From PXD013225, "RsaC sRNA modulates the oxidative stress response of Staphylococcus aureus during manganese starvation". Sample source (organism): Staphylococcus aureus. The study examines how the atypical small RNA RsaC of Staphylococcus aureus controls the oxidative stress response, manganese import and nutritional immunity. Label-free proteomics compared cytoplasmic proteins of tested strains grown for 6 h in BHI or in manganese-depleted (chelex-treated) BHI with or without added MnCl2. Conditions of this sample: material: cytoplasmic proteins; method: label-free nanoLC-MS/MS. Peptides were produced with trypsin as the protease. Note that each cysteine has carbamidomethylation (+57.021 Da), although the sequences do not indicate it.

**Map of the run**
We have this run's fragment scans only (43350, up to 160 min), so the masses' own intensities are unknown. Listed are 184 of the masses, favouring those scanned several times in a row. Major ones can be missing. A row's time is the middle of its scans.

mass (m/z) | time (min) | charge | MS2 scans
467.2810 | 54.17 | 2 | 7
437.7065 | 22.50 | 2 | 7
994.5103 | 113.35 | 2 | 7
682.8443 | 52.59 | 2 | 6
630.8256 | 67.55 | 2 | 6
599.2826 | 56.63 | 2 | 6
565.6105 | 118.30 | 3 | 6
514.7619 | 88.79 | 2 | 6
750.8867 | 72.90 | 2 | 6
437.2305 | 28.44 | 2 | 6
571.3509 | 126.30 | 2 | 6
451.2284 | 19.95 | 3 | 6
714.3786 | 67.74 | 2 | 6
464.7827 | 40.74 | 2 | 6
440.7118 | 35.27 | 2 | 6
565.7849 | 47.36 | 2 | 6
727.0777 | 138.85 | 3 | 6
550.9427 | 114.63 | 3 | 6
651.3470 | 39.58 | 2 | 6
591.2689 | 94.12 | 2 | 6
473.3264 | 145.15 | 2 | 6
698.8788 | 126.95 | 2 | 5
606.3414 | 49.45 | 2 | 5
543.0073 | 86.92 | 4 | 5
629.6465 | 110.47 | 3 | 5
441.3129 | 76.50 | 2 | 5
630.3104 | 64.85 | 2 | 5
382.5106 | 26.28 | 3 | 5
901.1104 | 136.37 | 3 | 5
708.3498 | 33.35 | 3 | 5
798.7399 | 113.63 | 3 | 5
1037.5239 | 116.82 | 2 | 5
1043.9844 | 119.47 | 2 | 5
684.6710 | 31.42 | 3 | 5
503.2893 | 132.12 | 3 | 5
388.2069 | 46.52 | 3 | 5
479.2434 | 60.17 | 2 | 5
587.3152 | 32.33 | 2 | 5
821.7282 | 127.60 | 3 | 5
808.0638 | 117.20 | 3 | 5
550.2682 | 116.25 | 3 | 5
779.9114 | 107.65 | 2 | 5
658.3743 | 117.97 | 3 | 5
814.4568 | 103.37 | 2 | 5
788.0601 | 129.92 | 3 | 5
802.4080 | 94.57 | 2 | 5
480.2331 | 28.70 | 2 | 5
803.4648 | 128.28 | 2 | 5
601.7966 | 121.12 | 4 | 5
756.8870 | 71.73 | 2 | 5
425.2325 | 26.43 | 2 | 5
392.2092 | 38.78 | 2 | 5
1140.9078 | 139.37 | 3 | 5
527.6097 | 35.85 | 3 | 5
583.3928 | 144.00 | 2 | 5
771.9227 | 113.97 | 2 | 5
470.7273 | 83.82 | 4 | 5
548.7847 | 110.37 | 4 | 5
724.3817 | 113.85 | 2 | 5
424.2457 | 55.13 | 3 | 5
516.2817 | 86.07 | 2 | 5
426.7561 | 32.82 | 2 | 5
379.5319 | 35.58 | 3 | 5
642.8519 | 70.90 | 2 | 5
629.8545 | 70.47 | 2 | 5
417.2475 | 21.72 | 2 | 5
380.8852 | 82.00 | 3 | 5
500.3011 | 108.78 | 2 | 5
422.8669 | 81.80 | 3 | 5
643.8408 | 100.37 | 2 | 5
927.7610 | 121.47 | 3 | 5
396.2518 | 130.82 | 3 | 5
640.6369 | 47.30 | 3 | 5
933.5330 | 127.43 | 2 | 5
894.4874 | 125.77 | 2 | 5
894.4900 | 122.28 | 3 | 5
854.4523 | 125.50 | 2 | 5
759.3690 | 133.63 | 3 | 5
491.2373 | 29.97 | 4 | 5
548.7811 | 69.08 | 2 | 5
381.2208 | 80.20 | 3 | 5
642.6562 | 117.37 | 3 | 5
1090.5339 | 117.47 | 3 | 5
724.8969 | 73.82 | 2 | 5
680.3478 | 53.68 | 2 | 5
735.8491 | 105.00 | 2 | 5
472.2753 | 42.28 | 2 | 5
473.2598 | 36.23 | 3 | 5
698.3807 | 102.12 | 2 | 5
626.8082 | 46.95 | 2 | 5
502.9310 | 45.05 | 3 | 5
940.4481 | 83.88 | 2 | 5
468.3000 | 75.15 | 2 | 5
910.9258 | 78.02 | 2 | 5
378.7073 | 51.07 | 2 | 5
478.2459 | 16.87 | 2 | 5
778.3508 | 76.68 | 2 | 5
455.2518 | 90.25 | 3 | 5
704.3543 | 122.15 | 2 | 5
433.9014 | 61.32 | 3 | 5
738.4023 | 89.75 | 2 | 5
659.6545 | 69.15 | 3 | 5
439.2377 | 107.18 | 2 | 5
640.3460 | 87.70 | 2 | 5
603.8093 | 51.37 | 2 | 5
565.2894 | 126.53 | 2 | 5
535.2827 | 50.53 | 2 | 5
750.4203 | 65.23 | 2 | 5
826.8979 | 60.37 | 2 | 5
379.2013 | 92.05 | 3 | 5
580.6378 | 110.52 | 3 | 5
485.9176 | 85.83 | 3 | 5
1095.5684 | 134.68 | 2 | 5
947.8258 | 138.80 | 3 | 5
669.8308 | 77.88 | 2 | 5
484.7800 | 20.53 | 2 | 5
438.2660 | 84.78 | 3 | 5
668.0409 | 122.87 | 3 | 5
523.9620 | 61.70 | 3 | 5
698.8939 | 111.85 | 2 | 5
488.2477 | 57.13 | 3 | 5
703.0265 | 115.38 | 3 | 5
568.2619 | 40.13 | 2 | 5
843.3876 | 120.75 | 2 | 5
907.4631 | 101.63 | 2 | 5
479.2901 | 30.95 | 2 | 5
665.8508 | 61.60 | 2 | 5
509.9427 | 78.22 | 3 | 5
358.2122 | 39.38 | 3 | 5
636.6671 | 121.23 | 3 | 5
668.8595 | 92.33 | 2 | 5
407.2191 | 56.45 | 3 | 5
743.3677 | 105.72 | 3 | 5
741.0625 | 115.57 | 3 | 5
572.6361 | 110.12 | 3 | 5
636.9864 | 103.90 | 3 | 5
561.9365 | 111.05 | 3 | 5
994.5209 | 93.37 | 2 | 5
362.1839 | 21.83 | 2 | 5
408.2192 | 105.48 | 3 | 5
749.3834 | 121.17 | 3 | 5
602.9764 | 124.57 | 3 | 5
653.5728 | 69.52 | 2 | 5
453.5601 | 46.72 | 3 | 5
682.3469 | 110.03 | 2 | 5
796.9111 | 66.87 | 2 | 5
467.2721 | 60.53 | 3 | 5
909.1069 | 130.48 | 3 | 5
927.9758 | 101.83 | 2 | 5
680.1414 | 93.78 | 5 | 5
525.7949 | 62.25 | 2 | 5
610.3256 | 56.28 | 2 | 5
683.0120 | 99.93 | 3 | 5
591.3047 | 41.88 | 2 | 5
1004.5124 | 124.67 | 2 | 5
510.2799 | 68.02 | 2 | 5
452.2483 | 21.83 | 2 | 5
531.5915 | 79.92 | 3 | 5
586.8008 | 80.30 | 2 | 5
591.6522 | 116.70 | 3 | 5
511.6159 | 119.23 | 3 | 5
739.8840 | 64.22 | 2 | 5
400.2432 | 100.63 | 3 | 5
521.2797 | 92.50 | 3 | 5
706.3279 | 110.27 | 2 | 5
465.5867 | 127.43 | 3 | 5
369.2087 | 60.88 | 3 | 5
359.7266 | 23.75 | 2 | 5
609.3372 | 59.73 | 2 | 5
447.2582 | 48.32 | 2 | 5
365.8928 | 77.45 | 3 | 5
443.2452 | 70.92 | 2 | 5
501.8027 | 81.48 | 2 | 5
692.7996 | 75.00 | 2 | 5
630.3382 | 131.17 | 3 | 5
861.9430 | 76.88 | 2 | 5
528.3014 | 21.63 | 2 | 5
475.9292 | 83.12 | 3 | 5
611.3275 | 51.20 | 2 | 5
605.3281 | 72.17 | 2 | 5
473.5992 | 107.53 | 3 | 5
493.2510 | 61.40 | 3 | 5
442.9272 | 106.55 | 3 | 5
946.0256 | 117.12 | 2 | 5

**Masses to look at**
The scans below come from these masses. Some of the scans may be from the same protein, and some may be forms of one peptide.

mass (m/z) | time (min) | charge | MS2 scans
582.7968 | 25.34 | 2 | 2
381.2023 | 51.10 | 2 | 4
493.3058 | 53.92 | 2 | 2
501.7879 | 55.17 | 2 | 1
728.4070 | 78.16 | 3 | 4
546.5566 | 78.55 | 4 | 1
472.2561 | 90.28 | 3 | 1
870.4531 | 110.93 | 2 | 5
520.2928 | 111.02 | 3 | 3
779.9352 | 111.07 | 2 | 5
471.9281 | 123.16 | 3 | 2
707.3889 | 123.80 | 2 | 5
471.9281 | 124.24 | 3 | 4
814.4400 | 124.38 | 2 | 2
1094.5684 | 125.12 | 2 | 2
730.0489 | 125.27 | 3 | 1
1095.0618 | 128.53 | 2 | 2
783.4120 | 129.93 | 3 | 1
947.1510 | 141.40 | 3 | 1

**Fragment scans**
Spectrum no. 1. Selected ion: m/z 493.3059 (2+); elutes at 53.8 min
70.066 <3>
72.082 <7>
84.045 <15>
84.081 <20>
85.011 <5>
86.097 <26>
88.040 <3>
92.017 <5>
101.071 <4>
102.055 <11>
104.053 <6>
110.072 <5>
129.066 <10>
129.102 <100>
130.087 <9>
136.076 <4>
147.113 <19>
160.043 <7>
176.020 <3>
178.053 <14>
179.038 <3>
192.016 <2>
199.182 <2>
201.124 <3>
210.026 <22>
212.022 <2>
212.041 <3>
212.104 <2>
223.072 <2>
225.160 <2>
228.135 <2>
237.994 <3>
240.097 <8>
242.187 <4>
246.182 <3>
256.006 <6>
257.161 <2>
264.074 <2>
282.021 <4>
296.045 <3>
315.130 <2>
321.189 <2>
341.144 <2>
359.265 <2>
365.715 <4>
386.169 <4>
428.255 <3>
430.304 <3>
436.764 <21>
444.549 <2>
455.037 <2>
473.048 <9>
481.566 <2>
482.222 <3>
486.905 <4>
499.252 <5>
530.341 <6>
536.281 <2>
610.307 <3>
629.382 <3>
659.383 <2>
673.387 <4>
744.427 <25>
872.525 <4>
What each peak is: y1 = 147.113, y2 = 246.182, y3 = 359.265, y4 = 430.304, y6 = 673.387, y7 = 744.427, y8 = 872.525, y8++ = 436.764, b2 = 242.187, y1-H2O = 129.102, y1-NH3 = 130.087, y8-NH3++ = 428.255, b2-NH3 = 225.160, int. ANE = 315.130, int. ANEA = 386.169, immonium V = 72.082, immonium E-H2O = 84.045, immonium K-NH3 = 84.081, immonium L/I = 86.097, immonium E = 102.055
Interpretation: IKANEALVK
Probability correct: 99%
Protein: Pyruvate oxidase (EQ90_03115, A0A2C9TPE6)

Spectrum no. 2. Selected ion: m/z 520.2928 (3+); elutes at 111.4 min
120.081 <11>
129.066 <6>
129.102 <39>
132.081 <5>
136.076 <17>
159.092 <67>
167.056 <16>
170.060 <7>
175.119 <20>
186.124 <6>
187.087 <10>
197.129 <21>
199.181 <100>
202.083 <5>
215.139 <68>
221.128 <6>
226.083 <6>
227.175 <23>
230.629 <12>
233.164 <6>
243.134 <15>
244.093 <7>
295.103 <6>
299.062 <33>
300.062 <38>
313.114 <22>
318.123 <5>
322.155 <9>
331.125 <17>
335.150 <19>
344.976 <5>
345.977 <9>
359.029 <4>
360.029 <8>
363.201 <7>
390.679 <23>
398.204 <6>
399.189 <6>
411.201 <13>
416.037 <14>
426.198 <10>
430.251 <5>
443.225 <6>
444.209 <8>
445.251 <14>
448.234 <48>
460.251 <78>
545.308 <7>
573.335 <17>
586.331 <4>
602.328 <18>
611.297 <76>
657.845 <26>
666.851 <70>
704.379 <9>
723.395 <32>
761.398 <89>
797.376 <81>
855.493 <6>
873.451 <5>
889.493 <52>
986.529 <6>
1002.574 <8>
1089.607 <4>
What each peak is: y1 = 175.119, y3 = 363.201, y4 = 460.251, y4++ = 230.629, y5 = 573.335, y6 = 704.379, y7 = 761.398, y8 = 889.493, y8++ = 445.251, y9 = 1002.574, y10 = 1089.607, y10++ = 545.308, y11++ = 602.328, y12++ = 666.851, y13++ = 723.395, b2 = 227.175, b8 = 855.493, b9 = 986.529, y4-NH3 = 443.225, y12-H2O++ = 657.845, a2 = 199.181, int. KG = 186.124, int. NS = 202.083, int. IE-CO = 215.139, int. EN-H2O = 226.083, int. IE = 243.134, int. EN = 244.093, int. ENS-H2O = 313.114, int. ENS = 331.125, int. IKGM = 430.251, int. IENS = 444.209
Interpretation: LIENSIKGMLPSTR
Probability correct: 99%
Protein: Large ribosomal subunit protein uL13 (rplM, Q99S51)

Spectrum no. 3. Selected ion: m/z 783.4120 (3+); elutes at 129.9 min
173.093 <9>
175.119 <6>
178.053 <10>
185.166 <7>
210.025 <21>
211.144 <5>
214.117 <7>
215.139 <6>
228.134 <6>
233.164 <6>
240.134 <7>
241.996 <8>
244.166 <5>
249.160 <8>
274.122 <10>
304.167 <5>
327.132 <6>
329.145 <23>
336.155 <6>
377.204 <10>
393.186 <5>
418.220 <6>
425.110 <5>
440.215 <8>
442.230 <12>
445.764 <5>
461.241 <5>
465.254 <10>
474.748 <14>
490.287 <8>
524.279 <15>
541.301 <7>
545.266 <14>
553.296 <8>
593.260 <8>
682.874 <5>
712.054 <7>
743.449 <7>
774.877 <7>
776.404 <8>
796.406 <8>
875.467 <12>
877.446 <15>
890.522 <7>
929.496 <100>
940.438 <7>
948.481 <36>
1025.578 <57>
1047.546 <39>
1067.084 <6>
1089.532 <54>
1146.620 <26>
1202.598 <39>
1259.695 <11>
What each peak is: y3 = 377.204, y4 = 490.287, y8 = 929.496, y8++ = 465.254, y9 = 1089.532, y9++ = 545.266, y10 = 1202.598, b2 = 173.093, b3 = 336.155, b5 = 593.260, b8 = 877.446, b9 = 948.481, b9++ = 474.748, b10 = 1047.546, b10++ = 524.279, b11 = 1146.620, b12 = 1259.695, int. LT = 215.139, int. GVA = 228.134, int. IC = 274.122, int. PND = 327.132, int. PNDL = 440.215, int. PNDLL = 553.296
Interpretation: TAYEQKGVAVVICPNDLLTEK
Probability correct: 99%
Protein: Pyruvate oxidase (EQ90_03115, A0A2C9TPE6)

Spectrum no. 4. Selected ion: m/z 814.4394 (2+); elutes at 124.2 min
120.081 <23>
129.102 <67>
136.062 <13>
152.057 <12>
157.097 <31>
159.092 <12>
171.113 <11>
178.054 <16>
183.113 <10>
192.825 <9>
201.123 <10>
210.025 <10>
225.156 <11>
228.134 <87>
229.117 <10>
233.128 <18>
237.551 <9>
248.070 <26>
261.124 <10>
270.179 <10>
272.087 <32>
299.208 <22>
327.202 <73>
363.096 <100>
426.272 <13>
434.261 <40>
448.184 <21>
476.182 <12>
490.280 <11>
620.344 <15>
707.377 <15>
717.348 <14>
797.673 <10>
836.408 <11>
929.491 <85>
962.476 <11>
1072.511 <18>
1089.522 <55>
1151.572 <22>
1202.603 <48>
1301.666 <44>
Relative to scan 3, this peptide measures about 720.35 Da lighter. Shared peaks include scan 3's y4, y8, y9 and y10. Shifted by that mass: scan 3's b8 to 157.097 (b2 here), b9 to 228.134 (b3 here), b10 to 327.202 (b4 here), b11 to 426.272 (b5 here).
What each peak is: y4 = 490.280, y8 = 929.491, y9 = 1089.522, y10 = 1202.603, y11 = 1301.666, b2 = 157.097, b3 = 228.134, b4 = 327.202, b5 = 426.272, a2 = 129.102, a4 = 299.208, int. VA = 171.113, int. DL-CO = 201.123, int. DL = 229.117, int. VAV = 270.179
Interpretation: GVAVVICPNDLLTEK
Probability correct: 99%
Protein: Pyruvate oxidase (EQ90_03115, A0A2C9TPE6)
Further peaks fit a co-eluting peptide: SCDIESVESWKSSL [z=2] - b2 = 248.070, b3 = 363.096, y4 = 434.261, b4 = 476.182, y7 = 836.408

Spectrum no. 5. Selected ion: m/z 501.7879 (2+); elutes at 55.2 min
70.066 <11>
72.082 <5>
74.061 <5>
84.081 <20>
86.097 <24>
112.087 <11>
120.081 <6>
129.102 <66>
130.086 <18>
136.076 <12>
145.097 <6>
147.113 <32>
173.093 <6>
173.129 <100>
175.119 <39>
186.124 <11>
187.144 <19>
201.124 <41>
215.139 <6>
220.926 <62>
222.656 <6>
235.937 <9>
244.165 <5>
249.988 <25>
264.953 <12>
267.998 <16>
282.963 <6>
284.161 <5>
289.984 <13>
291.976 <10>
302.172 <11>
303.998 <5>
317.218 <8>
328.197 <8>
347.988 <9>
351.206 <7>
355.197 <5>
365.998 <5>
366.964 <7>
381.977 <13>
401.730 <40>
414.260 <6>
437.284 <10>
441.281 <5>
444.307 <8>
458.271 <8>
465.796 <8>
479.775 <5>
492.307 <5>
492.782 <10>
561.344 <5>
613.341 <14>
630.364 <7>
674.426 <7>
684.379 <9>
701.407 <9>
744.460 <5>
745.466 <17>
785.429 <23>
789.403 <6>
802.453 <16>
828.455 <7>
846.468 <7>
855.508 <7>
What each peak is: y1 = 175.119, y3 = 444.307, y5 = 630.364, y6 = 701.407, y6++ = 351.206, y7 = 802.453, y7++ = 401.730, y8++ = 458.271, b2 = 201.124, b3 = 302.172, b8 = 828.455, y5-NH3 = 613.341, y6-NH3 = 684.379, y7-NH3 = 785.429, b3-H2O = 284.161, b4-H2O = 355.197, a2 = 173.129, precursor-H2O++ = 492.782, int. TA-CO = 145.097, int. TA = 173.093, int. IT-CO = 187.144, int. IT = 215.139, immonium T = 74.061, immonium L/I = 86.097, immonium R-NH3 = 112.087
Interpretation: SITAGELRR
Probability correct: 99%
Protein: Large ribosomal subunit protein uL13 (rplM, Q99S51)

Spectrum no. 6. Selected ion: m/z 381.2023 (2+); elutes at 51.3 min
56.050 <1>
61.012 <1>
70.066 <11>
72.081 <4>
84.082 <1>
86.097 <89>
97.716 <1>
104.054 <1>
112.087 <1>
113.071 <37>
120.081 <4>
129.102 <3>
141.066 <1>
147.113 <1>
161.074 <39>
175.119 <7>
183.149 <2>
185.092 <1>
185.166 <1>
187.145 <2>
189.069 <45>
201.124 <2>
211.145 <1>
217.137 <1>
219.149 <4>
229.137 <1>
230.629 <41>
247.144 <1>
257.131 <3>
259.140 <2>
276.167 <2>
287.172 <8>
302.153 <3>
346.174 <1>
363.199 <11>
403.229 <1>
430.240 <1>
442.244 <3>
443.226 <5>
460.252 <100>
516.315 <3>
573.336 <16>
Relative to scan 2, the neutral mass is about 797.47 Da lighter. The peaks in common include scan 2's y1, y3, y4, y4++ and y5.
What each peak is: y1 = 175.119, y2 = 276.167, y3 = 363.199, y4 = 460.252, y4++ = 230.629, y5 = 573.336, y5++ = 287.172, b2 = 189.069, b3 = 302.153, y2-NH3 = 259.140, y3-NH3 = 346.174, y4-H2O = 442.244, y4-NH3 = 443.226, a2 = 161.074, int. LP-CO = 183.149, int. PS = 185.092, int. LP = 211.145, immonium P = 70.066, immonium L/I = 86.097, immonium M = 104.054, immonium R-NH3 = 112.087
Interpretation: GMLPSTR
Probability correct: 99%
Protein: Large ribosomal subunit protein uL13 (rplM, Q99S51)

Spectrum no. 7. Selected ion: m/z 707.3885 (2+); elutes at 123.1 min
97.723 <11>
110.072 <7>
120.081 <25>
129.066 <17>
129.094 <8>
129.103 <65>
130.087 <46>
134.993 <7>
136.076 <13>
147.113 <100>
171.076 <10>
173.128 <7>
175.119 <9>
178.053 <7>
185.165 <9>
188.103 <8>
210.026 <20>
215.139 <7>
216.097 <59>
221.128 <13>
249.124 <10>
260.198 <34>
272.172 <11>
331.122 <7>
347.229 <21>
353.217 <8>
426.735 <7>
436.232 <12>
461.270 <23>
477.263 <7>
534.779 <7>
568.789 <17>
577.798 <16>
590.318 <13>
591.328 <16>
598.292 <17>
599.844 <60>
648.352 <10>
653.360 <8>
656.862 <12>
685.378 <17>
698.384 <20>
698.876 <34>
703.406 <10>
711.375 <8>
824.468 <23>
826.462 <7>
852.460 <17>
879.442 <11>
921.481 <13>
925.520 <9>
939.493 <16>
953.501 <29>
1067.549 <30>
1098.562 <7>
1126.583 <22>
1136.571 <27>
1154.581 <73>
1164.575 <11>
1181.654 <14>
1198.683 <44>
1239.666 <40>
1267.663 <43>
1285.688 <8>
What each peak is: y1 = 147.113, y2 = 260.198, y3 = 347.229, y4 = 461.270, y5 = 590.318, y6 = 703.406, y10 = 1198.683, y10++ = 599.844, y11++ = 656.862, b2 = 216.097, b5 = 598.292, b6 = 711.375, b7 = 824.468, b8 = 953.501, b8++ = 477.263, b9 = 1067.549, b10 = 1154.581, b10++ = 577.798, b11 = 1267.663, y1-H2O = 129.103, y1-NH3 = 130.087, y6-H2O = 685.378, y10-NH3 = 1181.654, y10-NH3++ = 591.328, y11-NH3++ = 648.352, b10-H2O = 1136.571, b10-H2O++ = 568.789, a2 = 188.103, a10 = 1126.583, a11 = 1239.666, precursor-H2O++ = 698.384, precursor-NH3++ = 698.876, int. ENS = 331.122
Interpretation: TNPERLIENSIK
Probability correct: 99%
Protein: Large ribosomal subunit protein uL13 (rplM, Q99S51)

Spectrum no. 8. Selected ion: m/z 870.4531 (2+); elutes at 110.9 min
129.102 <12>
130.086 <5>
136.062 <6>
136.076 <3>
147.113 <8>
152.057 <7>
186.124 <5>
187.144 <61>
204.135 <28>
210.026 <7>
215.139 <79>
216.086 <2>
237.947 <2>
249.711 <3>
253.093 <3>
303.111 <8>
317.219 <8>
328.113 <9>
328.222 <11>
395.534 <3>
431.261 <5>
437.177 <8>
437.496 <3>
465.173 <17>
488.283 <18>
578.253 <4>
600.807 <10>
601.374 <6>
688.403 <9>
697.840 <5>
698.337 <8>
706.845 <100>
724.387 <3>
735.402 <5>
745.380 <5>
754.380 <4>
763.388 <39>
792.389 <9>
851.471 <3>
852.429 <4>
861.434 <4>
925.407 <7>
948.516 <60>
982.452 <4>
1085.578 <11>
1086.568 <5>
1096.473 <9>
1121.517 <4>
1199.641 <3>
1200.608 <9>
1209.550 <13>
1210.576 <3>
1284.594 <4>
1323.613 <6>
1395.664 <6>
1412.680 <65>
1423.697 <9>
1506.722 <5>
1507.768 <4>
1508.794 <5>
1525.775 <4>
What each peak is: y1 = 147.113, y2 = 204.135, y3 = 317.219, y4 = 431.261, y5 = 488.283, y6 = 601.374, y7 = 688.403, y8 = 851.471, y9 = 948.516, y10 = 1085.578, y11 = 1200.608, y11++ = 600.807, y13 = 1412.680, y13++ = 706.845, y14 = 1525.775, y14++ = 763.388, b2 = 215.139, b3 = 328.222, b7 = 792.389, b13 = 1423.697, y1-H2O = 129.102, y1-NH3 = 130.086, y2-H2O = 186.124, y13-NH3 = 1395.664, y13-H2O++ = 697.840, y13-NH3++ = 698.337, y14-H2O = 1507.768, y14-H2O++ = 754.380, b10-H2O = 1121.517, a2 = 187.144, int. DH = 253.093, int. PDD = 328.113, int. PDDH = 465.173, immonium Y = 136.076
Interpretation: TILPDDHPYSIGNLGK
Probability correct: 99%
Protein: Pyruvate oxidase (EQ90_03115, A0A2C9TPE6)

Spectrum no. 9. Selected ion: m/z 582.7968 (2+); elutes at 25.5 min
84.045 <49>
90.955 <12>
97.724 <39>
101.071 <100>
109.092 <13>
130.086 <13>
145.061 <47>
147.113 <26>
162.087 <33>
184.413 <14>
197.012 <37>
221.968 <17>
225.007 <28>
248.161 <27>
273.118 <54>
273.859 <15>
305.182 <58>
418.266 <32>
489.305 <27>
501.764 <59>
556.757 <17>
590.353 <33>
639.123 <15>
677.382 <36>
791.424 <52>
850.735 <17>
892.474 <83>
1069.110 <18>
What each peak is: y1 = 147.113, y2 = 248.161, y3 = 305.182, y4 = 418.266, y5 = 489.305, y6 = 590.353, y7 = 677.382, y8 = 791.424, y9 = 892.474, b2 = 145.061, b3 = 273.118, y1-NH3 = 130.086, y10-H2O++ = 501.764, immonium Q-NH3 = 84.045, immonium Q = 101.071
Interpretation: SGQTNSTALGTK
Probability correct: 99%
Protein: Pyruvate oxidase (EQ90_03115, A0A2C9TPE6)

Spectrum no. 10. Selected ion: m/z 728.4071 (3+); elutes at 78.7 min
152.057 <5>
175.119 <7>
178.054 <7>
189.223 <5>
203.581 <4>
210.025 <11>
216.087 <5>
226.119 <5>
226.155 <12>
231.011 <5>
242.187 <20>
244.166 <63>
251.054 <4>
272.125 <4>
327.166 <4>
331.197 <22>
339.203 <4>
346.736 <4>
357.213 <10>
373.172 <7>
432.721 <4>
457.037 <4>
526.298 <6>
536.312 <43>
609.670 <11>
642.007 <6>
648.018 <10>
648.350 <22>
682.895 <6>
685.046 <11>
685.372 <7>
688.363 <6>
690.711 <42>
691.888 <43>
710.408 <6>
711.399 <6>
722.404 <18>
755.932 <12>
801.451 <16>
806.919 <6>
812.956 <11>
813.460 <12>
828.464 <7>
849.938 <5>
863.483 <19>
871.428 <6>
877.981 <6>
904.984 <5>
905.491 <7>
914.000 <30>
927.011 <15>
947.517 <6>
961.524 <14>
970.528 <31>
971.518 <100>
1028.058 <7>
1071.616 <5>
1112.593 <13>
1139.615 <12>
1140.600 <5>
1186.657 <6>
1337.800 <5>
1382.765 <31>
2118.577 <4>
What each peak is: y2 = 244.166, y3 = 331.197, y10 = 1071.616, y10++ = 536.312, y13 = 1382.765, y13++ = 691.888, y14++ = 755.932, y15++ = 812.956, y16++ = 863.483, y17++ = 914.000, y17+++ = 609.670, y18++ = 971.518, y18+++ = 648.018, y19+++ = 690.711, b2 = 242.187, b3 = 357.213, b7 = 801.451, b10 = 1112.593, b17++ = 927.011, b18++ = 970.528, y2-H2O = 226.155, y7-NH3 = 710.408, y17-NH3++ = 905.491, b3-H2O = 339.203, b18-H2O++ = 961.524, precursor-H2O+++ = 722.404, y18+++ isotope = 648.350, y15++ isotope = 813.460
Interpretation: IKDTTNKPVDTSRPTVVSPK
Probability correct: 99%
Protein: Pyruvate oxidase (EQ90_03115, A0A2C9TPE6)

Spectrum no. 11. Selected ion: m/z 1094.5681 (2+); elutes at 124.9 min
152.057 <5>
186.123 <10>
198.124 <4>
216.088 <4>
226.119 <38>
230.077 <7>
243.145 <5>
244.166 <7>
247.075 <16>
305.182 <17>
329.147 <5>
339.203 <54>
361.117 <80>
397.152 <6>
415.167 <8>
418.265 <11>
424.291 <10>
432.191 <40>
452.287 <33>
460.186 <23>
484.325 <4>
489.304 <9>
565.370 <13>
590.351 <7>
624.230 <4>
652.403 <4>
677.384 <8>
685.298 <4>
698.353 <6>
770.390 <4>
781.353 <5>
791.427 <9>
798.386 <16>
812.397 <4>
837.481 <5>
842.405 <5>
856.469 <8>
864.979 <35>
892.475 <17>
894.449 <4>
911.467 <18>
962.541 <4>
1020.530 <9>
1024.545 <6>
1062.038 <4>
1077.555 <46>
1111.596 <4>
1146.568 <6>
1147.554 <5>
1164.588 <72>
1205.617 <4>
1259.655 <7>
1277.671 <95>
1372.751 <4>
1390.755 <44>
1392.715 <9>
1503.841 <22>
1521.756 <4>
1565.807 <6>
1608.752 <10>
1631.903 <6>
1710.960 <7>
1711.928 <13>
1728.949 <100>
Compared with scan 9, this peptide measures about 1023.54 Da heavier. Shared peaks include that scan's y3, y4, y5, y6, y7, y8 and y9.
What each peak is: y3 = 305.182, y4 = 418.265, y5 = 489.304, y6 = 590.351, y7 = 677.384, y8 = 791.427, y9 = 892.475, y10 = 1020.530, y11 = 1077.555, y12 = 1164.588, y13 = 1277.671, y14 = 1390.755, y15 = 1503.841, y16 = 1631.903, y17 = 1728.949, y17++ = 864.979, b2 = 247.075, b3 = 361.117, b4 = 460.186, b6 = 685.298, b7 = 798.386, b8 = 911.467, b9 = 1024.545, y12-H2O = 1146.568, y12-NH3 = 1147.554, y13-H2O = 1259.655, y14-H2O = 1372.751, y17-NH3 = 1711.928, y17-NH3++ = 856.469, b7-NH3 = 781.353, a4 = 432.191, a7 = 770.390, int. PQ-CO = 198.124, int. PQ = 226.119, int. DN = 230.077, int. DNV = 329.147, int. PQL = 339.203, int. PQLI = 452.287, int. PQLIL = 565.370, int. PQLILS = 652.403
Interpretation: MDNVPQLILSGQTNSTALGTK
Probability correct: 99%
Protein: Pyruvate oxidase (EQ90_03115, A0A2C9TPE6)

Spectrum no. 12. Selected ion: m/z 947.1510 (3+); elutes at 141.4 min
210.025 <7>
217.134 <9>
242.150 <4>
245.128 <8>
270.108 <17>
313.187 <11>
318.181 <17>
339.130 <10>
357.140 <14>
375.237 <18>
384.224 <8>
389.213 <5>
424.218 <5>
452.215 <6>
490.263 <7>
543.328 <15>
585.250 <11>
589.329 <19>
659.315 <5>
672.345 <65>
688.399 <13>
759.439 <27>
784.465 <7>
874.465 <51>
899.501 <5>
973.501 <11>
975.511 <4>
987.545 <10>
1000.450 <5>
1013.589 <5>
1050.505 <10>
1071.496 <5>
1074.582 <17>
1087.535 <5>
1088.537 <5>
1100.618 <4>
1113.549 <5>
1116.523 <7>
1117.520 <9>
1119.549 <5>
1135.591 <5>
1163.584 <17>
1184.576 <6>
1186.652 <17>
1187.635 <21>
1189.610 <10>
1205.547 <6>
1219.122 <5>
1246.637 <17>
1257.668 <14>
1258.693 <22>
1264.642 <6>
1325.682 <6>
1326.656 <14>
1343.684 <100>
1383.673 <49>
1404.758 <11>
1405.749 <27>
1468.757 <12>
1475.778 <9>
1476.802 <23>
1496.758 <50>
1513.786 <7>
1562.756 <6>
What each peak is: y3 = 375.237, y4 = 490.263, y5 = 589.329, y6 = 688.399, y7 = 759.439, y8 = 874.465, y9 = 987.545, y10 = 1074.582, y11 = 1189.610, y12 = 1246.637, y13 = 1343.684, y13++ = 672.345, y15 = 1513.786, b3 = 313.187, b4 = 384.224, b9 = 1050.505, b10 = 1163.584, b11 = 1326.656, b12 = 1383.673, b13 = 1496.758, y13-H2O = 1325.682, a10 = 1135.591, a13 = 1468.757, int. LQ = 242.150, int. PGD = 270.108, int. PGDS = 357.140, int. PGDSID = 585.250
Interpretation: ALQAWDIDHLYGIPGDSIDAVVDSLR
Probability correct: 99%
Protein: Pyruvate oxidase (EQ90_03115, A0A2C9TPE6)

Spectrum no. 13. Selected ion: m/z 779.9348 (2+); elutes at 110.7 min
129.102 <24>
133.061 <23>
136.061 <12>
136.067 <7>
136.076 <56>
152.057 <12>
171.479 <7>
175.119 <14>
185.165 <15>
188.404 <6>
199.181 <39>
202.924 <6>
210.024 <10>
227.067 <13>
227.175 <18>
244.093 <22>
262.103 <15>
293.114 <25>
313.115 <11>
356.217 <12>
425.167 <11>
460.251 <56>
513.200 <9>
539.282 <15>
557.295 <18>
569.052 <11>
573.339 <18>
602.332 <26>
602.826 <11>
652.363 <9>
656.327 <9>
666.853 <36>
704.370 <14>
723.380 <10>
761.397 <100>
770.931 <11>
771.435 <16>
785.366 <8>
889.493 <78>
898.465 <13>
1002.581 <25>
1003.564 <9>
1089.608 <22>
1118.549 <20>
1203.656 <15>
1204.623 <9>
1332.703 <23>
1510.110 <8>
The same neutral mass as scan 2, in a different charge state. Shared peaks include that scan's y6, y7, y8, y9, y10, y11++, y12++ and y13++.
What each peak is: y1 = 175.119, y4 = 460.251, y5 = 573.339, y6 = 704.370, y7 = 761.397, y8 = 889.493, y9 = 1002.581, y10 = 1089.608, y11 = 1203.656, y11++ = 602.332, y12 = 1332.703, y12++ = 666.853, y13++ = 723.380, b2 = 227.175, b3 = 356.217, b5 = 557.295, b5-H2O = 539.282, b6-H2O = 652.363, a2 = 199.181, precursor-H2O++ = 770.931, precursor-NH3++ = 771.435, int. EN = 244.093
Interpretation: LIENSIKGMLPSTR
Probability correct: 99%
Protein: Large ribosomal subunit protein uL13 (rplM, Q99S51)

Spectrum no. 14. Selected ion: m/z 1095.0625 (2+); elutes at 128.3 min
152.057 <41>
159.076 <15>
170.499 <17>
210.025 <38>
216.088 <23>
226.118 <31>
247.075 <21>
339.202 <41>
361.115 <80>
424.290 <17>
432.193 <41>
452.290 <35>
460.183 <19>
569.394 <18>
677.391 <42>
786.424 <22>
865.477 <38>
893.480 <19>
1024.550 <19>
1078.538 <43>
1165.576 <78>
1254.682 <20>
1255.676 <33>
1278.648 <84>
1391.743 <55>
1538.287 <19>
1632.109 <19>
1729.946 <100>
Relative to scan 11, this peptide measures about 0.99 Da heavier. Shared peaks include scan 11's b2, b3, b4, b9 and y7. Moved by the same mass: that scan's y11 to 1078.538, y12 to 1165.576, y13 to 1278.648, y14 to 1391.743, y17 to 1729.946.
What each peak is: y7 = 677.391, y11 = 1078.538, y12 = 1165.576, y13 = 1278.648, y14 = 1391.743, y17 = 1729.946, y17++ = 865.477, b2 = 247.075, b3 = 361.115, b4 = 460.183, b9 = 1024.550, a4 = 432.193, int. GT = 159.076, int. PQ = 226.118, int. PQL = 339.202, int. PQLI = 452.290
Interpretation: MDNVPQLILSGQTN(deam)STALGTK
Probability correct: 85%
Competing matches: anything else (15%)
Protein: Pyruvate oxidase (EQ90_03115, A0A2C9TPE6)

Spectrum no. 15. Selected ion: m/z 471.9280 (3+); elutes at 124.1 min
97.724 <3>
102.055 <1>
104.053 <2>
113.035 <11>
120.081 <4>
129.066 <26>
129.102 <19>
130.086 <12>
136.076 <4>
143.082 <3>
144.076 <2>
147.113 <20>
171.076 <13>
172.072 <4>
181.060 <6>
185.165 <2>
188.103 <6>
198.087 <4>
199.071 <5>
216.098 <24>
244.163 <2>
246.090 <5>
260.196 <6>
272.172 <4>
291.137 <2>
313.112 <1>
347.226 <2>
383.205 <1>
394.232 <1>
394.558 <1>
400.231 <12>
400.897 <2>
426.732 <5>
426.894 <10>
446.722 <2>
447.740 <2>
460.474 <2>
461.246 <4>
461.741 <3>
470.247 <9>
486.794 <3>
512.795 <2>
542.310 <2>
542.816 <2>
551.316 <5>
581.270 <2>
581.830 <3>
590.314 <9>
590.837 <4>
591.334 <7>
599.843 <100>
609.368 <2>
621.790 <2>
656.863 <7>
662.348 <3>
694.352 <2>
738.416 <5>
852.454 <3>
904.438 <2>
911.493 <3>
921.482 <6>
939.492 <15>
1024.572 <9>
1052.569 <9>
The same neutral mass as scan 7, at another charge. The peaks in common include that scan's b2, y1, y2, y3, y5, y10++ and y11++.
What each peak is: y1 = 147.113, y2 = 260.196, y3 = 347.226, y5 = 590.314, y8++ = 486.794, y9++ = 551.316, y10++ = 599.843, y11++ = 656.863, b2 = 216.098, y1-H2O = 129.102, y1-NH3 = 130.086, y7-NH3++ = 400.231, y9-H2O++ = 542.310, y10-H2O++ = 590.837, y10-NH3++ = 591.334, b2-H2O = 198.087, b2-NH3 = 199.071, b5-NH3 = 581.270, b5-NH3++ = 291.137, b6-NH3 = 694.352, a2 = 188.103, int. PER = 383.205, int. PERLI = 609.368, int. PERLIE = 738.416, immonium E = 102.055, y9-H2O++ isotope = 542.816
Interpretation: TNPERLIENSIK
Probability correct: 99%
Protein: Large ribosomal subunit protein uL13 (rplM, Q99S51)

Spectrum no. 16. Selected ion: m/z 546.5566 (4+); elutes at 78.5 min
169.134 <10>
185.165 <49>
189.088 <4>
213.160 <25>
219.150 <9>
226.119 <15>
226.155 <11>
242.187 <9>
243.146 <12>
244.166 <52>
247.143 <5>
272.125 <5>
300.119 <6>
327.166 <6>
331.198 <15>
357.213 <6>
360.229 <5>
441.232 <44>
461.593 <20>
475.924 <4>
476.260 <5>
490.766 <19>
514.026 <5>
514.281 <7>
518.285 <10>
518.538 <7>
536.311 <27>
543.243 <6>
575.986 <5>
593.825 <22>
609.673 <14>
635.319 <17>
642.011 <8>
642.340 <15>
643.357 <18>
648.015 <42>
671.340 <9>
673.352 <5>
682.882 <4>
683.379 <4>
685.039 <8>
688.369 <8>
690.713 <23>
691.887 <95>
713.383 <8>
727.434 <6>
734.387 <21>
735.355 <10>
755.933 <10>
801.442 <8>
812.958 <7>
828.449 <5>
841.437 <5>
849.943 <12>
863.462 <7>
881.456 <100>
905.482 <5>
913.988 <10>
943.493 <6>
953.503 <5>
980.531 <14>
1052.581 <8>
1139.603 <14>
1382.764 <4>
Same neutral mass as scan 10, at another charge and at about the same time. The peaks in common include that scan's y10++, y13, y13++, y14++, y15++, y17+++, y18+++ and y19+++.
What each peak is: y2 = 244.166, y3 = 331.198, y7 = 727.434, y10++ = 536.311, y11++ = 593.825, y12++ = 643.357, y13 = 1382.764, y13++ = 691.887, y13+++ = 461.593, y14++ = 755.933, y15++ = 812.958, y16+++ = 575.986, y17+++ = 609.673, y18+++ = 648.015, y19+++ = 690.713, y19++++ = 518.285, b2 = 242.187, b3 = 357.213, b6 = 673.352, b7 = 801.442, y2-H2O = 226.155, y13-H2O++ = 682.882, y13-NH3++ = 683.379, y17-NH3++ = 905.482, b4-NH3 = 441.232, int. TS = 189.088, int. NK = 243.146, y19++++ isotope = 518.538
Interpretation: IKDTTNKPVDTSRPTVVSPK
Probability correct: 99%
Protein: Pyruvate oxidase (EQ90_03115, A0A2C9TPE6)

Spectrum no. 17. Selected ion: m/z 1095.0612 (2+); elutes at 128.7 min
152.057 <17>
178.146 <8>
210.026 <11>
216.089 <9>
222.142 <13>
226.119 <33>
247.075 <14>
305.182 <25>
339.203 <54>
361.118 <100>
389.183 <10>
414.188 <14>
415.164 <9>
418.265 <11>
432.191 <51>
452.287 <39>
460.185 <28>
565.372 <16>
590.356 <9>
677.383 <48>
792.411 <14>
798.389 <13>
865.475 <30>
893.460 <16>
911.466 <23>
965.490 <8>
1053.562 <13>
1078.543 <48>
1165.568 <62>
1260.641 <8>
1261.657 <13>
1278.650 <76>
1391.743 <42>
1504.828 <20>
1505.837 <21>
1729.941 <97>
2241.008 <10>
Same precursor as scan 14 and at about the same time. The peaks in common include that scan's b4, y7, y11, y12, y13, y14, y17 and y17++.
What each peak is: y3 = 305.182, y4 = 418.265, y6 = 590.356, y7 = 677.383, y8 = 792.411, y9 = 893.460, y11 = 1078.543, y12 = 1165.568, y13 = 1278.650, y14 = 1391.743, y15 = 1504.828, y17 = 1729.941, y17++ = 865.475, b2 = 247.075, b3 = 361.118, b4 = 460.185, b7 = 798.389, b8 = 911.466, y13-H2O = 1260.641, a4 = 432.191, int. PQ = 226.119, int. PQL = 339.203, int. PQLI = 452.287, int. PQLIL = 565.372, y15 isotope = 1505.837
Interpretation: MDNVPQLILSGQTN(deam)STALGTK
Probability correct: 99%
Protein: Pyruvate oxidase (EQ90_03115, A0A2C9TPE6)

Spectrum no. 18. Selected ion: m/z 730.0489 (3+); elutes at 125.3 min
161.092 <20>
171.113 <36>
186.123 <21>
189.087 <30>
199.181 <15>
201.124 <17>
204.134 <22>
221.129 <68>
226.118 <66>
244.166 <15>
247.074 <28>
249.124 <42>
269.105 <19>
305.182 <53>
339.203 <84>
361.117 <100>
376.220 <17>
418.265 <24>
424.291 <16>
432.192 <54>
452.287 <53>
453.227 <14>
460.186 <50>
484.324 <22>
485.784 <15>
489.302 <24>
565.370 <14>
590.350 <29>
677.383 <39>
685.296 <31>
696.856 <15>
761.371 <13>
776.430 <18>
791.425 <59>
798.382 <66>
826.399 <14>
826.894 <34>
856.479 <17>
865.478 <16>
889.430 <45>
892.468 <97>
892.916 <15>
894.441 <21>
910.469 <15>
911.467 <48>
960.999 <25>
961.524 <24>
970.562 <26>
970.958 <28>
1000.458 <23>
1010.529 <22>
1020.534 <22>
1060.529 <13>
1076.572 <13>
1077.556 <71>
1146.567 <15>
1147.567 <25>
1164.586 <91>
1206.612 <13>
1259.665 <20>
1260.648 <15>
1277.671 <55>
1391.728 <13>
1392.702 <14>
Same neutral mass as scan 11, at another charge and at about the same time. The peaks in common include scan 11's y6, y7, y8, y9, y10, y11, y12 and y13.
What each peak is: y3 = 305.182, y4 = 418.265, y5 = 489.302, y6 = 590.350, y7 = 677.383, y8 = 791.425, y9 = 892.468, y10 = 1020.534, y11 = 1077.556, y12 = 1164.586, y13 = 1277.671, b2 = 247.074, b3 = 361.117, b4 = 460.186, b6 = 685.296, b7 = 798.382, b8 = 911.467, y4-NH3++ = 201.124, y11-NH3 = 1060.529, y12-H2O = 1146.567, y12-NH3 = 1147.567, y13-H2O = 1259.665, y13-NH3 = 1260.648, b8-NH3 = 894.441, a4 = 432.192, int. ST-CO = 161.092, int. LG = 171.113, int. ST = 189.087, int. PQ = 226.118, int. PQL = 339.203, int. PQLI = 452.287, int. PQLIL = 565.370
Interpretation: MDNVPQLILSGQTNSTALGTK
Probability correct: 98%
Protein: Pyruvate oxidase (EQ90_03115, A0A2C9TPE6)

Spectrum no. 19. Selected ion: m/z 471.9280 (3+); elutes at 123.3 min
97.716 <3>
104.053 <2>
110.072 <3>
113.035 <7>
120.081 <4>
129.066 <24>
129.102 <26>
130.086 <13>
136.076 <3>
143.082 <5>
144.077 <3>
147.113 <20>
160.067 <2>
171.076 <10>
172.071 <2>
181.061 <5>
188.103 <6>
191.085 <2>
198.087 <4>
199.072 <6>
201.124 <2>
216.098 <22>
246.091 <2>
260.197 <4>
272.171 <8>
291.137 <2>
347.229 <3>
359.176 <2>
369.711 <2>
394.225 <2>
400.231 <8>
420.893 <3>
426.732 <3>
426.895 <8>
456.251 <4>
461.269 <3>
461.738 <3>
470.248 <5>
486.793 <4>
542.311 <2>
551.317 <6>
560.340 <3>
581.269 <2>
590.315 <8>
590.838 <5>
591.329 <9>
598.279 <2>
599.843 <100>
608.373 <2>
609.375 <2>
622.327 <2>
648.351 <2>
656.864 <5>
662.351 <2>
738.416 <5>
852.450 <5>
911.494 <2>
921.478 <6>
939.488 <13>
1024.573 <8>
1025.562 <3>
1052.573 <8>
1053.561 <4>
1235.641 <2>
Same precursor as scan 15. Shared peaks include that scan's y1, y2, y3, y5, y8++, y9++, y10++ and y11++.
What each peak is: y1 = 147.113, y2 = 260.197, y3 = 347.229, y4 = 461.269, y5 = 590.315, y8++ = 486.793, y9++ = 551.317, y10++ = 599.843, y11++ = 656.864, b2 = 216.098, y1-H2O = 129.102, y1-NH3 = 130.086, y7-NH3++ = 400.231, y9-H2O++ = 542.311, y10-H2O++ = 590.838, y10-NH3++ = 591.329, y11-NH3++ = 648.351, b2-H2O = 198.087, b2-NH3 = 199.072, b5-NH3 = 581.269, b5-NH3++ = 291.137, a2 = 188.103, int. SI = 201.124, int. PERLI = 609.375, int. PERLIE = 738.416
Interpretation: TNPERLIENSIK
Probability correct: 99%
Protein: Large ribosomal subunit protein uL13 (rplM, Q99S51)

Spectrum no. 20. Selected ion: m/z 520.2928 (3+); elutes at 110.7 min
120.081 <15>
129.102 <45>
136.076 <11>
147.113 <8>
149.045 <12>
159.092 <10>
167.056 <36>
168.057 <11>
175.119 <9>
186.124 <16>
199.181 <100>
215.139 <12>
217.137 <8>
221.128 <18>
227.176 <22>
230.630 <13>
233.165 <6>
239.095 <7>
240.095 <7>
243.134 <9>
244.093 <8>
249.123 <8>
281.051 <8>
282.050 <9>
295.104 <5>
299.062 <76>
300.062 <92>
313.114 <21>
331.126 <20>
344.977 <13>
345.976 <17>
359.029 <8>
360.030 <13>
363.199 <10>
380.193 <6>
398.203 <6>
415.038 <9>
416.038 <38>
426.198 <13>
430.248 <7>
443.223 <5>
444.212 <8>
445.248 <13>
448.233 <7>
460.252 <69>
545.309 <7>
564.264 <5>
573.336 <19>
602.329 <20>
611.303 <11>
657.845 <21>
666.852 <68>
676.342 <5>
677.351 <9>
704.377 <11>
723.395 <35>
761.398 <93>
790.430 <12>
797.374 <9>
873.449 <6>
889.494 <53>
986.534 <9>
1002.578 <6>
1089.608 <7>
Same precursor as scan 2. The peaks in common include that scan's y8, y8++, y9, y10, y10++, y11++, y12++ and y13++.
What each peak is: y1 = 175.119, y3 = 363.199, y4 = 460.252, y4++ = 230.630, y5 = 573.336, y6 = 704.377, y7 = 761.398, y8 = 889.494, y8++ = 445.248, y9 = 1002.578, y10 = 1089.608, y10++ = 545.309, y11++ = 602.329, y12++ = 666.852, y13++ = 723.395, b2 = 227.176, b9 = 986.534, y4-NH3 = 443.223, y12-H2O++ = 657.845, a2 = 199.181, int. KG = 186.124, int. IE-CO = 215.139, int. IE = 243.134, int. EN = 244.093, int. ENS-H2O = 313.114, int. ENS = 331.126, int. IKGM = 430.248, int. IENS = 444.212
Interpretation: LIENSIKGMLPSTR
Probability correct: 99%
Protein: Large ribosomal subunit protein uL13 (rplM, Q99S51)

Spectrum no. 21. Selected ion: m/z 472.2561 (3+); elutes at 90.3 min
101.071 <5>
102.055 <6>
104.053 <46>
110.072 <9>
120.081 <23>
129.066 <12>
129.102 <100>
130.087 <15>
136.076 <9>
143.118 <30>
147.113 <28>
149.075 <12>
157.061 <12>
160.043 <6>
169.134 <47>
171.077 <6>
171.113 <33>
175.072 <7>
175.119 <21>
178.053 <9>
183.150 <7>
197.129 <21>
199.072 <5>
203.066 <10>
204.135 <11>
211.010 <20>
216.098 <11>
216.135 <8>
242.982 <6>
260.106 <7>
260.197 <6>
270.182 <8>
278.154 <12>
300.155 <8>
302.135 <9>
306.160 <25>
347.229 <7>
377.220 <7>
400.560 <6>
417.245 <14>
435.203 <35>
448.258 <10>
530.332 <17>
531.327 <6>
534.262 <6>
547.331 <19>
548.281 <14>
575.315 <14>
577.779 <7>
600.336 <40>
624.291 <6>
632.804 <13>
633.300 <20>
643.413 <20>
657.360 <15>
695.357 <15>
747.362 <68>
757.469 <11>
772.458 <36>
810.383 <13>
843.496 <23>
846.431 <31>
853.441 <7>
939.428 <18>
Compared with scan 7, this peptide measures about 0.98 Da heavier. Shared peaks include scan 7's b2, y1, y2 and y3. Shifted by that mass, divided by the ion's charge: scan 7's y10++ to 600.336, y11++ to 657.360.
What each peak is: y1 = 147.113, y2 = 260.197, y3 = 347.229, y10++ = 600.336, y10+++ = 400.560, y11++ = 657.360, b2 = 216.098, y1-H2O = 129.102, y1-NH3 = 130.087, b2-NH3 = 199.072, immonium E = 102.055
Interpretation: TNPERLIEN(deam)SIK
Probability correct: 80%
Competing matches: anything else (20%)
Protein: Large ribosomal subunit protein uL13 (rplM, Q99S51), if the peptide is right

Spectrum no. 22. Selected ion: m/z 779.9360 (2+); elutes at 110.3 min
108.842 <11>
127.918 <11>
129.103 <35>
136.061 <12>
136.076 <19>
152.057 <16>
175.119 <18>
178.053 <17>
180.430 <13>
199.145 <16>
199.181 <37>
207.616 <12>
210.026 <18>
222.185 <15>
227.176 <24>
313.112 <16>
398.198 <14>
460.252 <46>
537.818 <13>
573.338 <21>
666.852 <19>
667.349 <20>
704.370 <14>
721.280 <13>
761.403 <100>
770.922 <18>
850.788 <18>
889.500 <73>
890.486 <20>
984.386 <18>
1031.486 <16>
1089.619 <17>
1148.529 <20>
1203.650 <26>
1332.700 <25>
The same neutral mass as scan 2, in a different charge state. Recurring here: scan 2's y1, y4, y5, y6, y7, y8, y10 and y12++.
What each peak is: y1 = 175.119, y4 = 460.252, y5 = 573.338, y6 = 704.370, y7 = 761.403, y8 = 889.500, y10 = 1089.619, y11 = 1203.650, y12 = 1332.700, y12++ = 666.852, b2 = 227.176, a2 = 199.181, precursor-H2O++ = 770.922, y12++ isotope = 667.349
Interpretation: LIENSIKGMLPSTR
Probability correct: 99%
Protein: Large ribosomal subunit protein uL13 (rplM, Q99S51)

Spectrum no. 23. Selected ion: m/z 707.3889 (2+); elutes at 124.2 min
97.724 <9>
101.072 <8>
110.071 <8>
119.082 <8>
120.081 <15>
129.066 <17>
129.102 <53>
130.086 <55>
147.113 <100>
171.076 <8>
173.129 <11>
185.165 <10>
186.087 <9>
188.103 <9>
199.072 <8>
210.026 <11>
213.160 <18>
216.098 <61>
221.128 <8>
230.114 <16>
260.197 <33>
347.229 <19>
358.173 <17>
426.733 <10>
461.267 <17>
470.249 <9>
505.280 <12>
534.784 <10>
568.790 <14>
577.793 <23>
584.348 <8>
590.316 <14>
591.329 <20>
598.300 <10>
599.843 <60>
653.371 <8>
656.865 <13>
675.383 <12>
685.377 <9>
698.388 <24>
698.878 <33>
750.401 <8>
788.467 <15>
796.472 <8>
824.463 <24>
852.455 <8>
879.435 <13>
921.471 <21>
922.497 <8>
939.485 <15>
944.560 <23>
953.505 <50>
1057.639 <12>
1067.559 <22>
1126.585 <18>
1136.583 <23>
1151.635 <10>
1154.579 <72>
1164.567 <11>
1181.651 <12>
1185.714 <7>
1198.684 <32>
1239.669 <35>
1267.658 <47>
The same precursor as scan 7. The peaks in common include scan 7's y1, y2, y3, y4, y5, y10, y10++ and y11++.
What each peak is: y1 = 147.113, y2 = 260.197, y3 = 347.229, y4 = 461.267, y5 = 590.316, y10 = 1198.684, y10++ = 599.843, y11++ = 656.865, b2 = 216.098, b5 = 598.300, b7 = 824.463, b8 = 953.505, b10 = 1154.579, b10++ = 577.793, b11 = 1267.658, y1-H2O = 129.102, y1-NH3 = 130.086, y10-NH3 = 1181.651, y10-NH3++ = 591.329, b2-NH3 = 199.072, b10-H2O++ = 568.790, a2 = 188.103, a7 = 796.472, a10 = 1126.585, a11 = 1239.669, precursor-H2O++ = 698.388, precursor-NH3++ = 698.878
Interpretation: TNPERLIENSIK
Probability correct: 99%
Protein: Large ribosomal subunit protein uL13 (rplM, Q99S51)

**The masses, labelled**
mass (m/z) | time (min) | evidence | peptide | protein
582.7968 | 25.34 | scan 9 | SGQTNSTALGTK | Pyruvate oxidase (A0A2C9TPE6)
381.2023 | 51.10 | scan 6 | GMLPSTR | rplM
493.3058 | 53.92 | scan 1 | IKANEALVK | Pyruvate oxidase (A0A2C9TPE6)
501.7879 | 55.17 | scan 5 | SITAGELRR | rplM
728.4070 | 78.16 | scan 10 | IKDTTNKPVDTSRPTVVSPK | Pyruvate oxidase (A0A2C9TPE6)
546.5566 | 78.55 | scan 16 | IKDTTNKPVDTSRPTVVSPK | Pyruvate oxidase (A0A2C9TPE6)
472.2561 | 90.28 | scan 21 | TNPERLIEN(deam)SIK (uncertain) | rplM, if the peptide is right
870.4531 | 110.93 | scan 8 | TILPDDHPYSIGNLGK | Pyruvate oxidase (A0A2C9TPE6)
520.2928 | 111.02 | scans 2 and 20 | LIENSIKGMLPSTR | rplM
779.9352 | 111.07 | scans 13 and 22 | LIENSIKGMLPSTR | rplM
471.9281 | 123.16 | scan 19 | TNPERLIENSIK | rplM
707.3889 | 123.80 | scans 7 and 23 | TNPERLIENSIK | rplM
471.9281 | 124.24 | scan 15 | TNPERLIENSIK | rplM
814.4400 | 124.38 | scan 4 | GVAVVICPNDLLTEK | Pyruvate oxidase (A0A2C9TPE6)
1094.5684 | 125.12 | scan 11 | MDNVPQLILSGQTNSTALGTK | Pyruvate oxidase (A0A2C9TPE6)
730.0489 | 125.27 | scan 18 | MDNVPQLILSGQTNSTALGTK | Pyruvate oxidase (A0A2C9TPE6)
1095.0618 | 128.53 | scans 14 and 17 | MDNVPQLILSGQTN(deam)STALGTK | Pyruvate oxidase (A0A2C9TPE6)
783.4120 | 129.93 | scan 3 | TAYEQKGVAVVICPNDLLTEK | Pyruvate oxidase (A0A2C9TPE6)
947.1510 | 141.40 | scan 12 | ALQAWDIDHLYGIPGDSIDAVVDSLR | Pyruvate oxidase (A0A2C9TPE6)

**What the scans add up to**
- Scans 1, 3, 4, 8, 9, 10, 11, 12, 14, 16, 17 and 18: 8 peptides of Pyruvate oxidase (EQ90_03115, A0A2C9TPE6). These scans cover residues 4-38, 92-112, 149-189 and 240-255 of its 579 residues.
- Scans 2, 5, 6, 7, 13, 15, 19, 20, 22 and 23: 4 peptides of Large ribosomal subunit protein uL13 (rplM, Q99S51). These scans cover residues 87-114 of its 145 residues. Scan 21 may belong here too.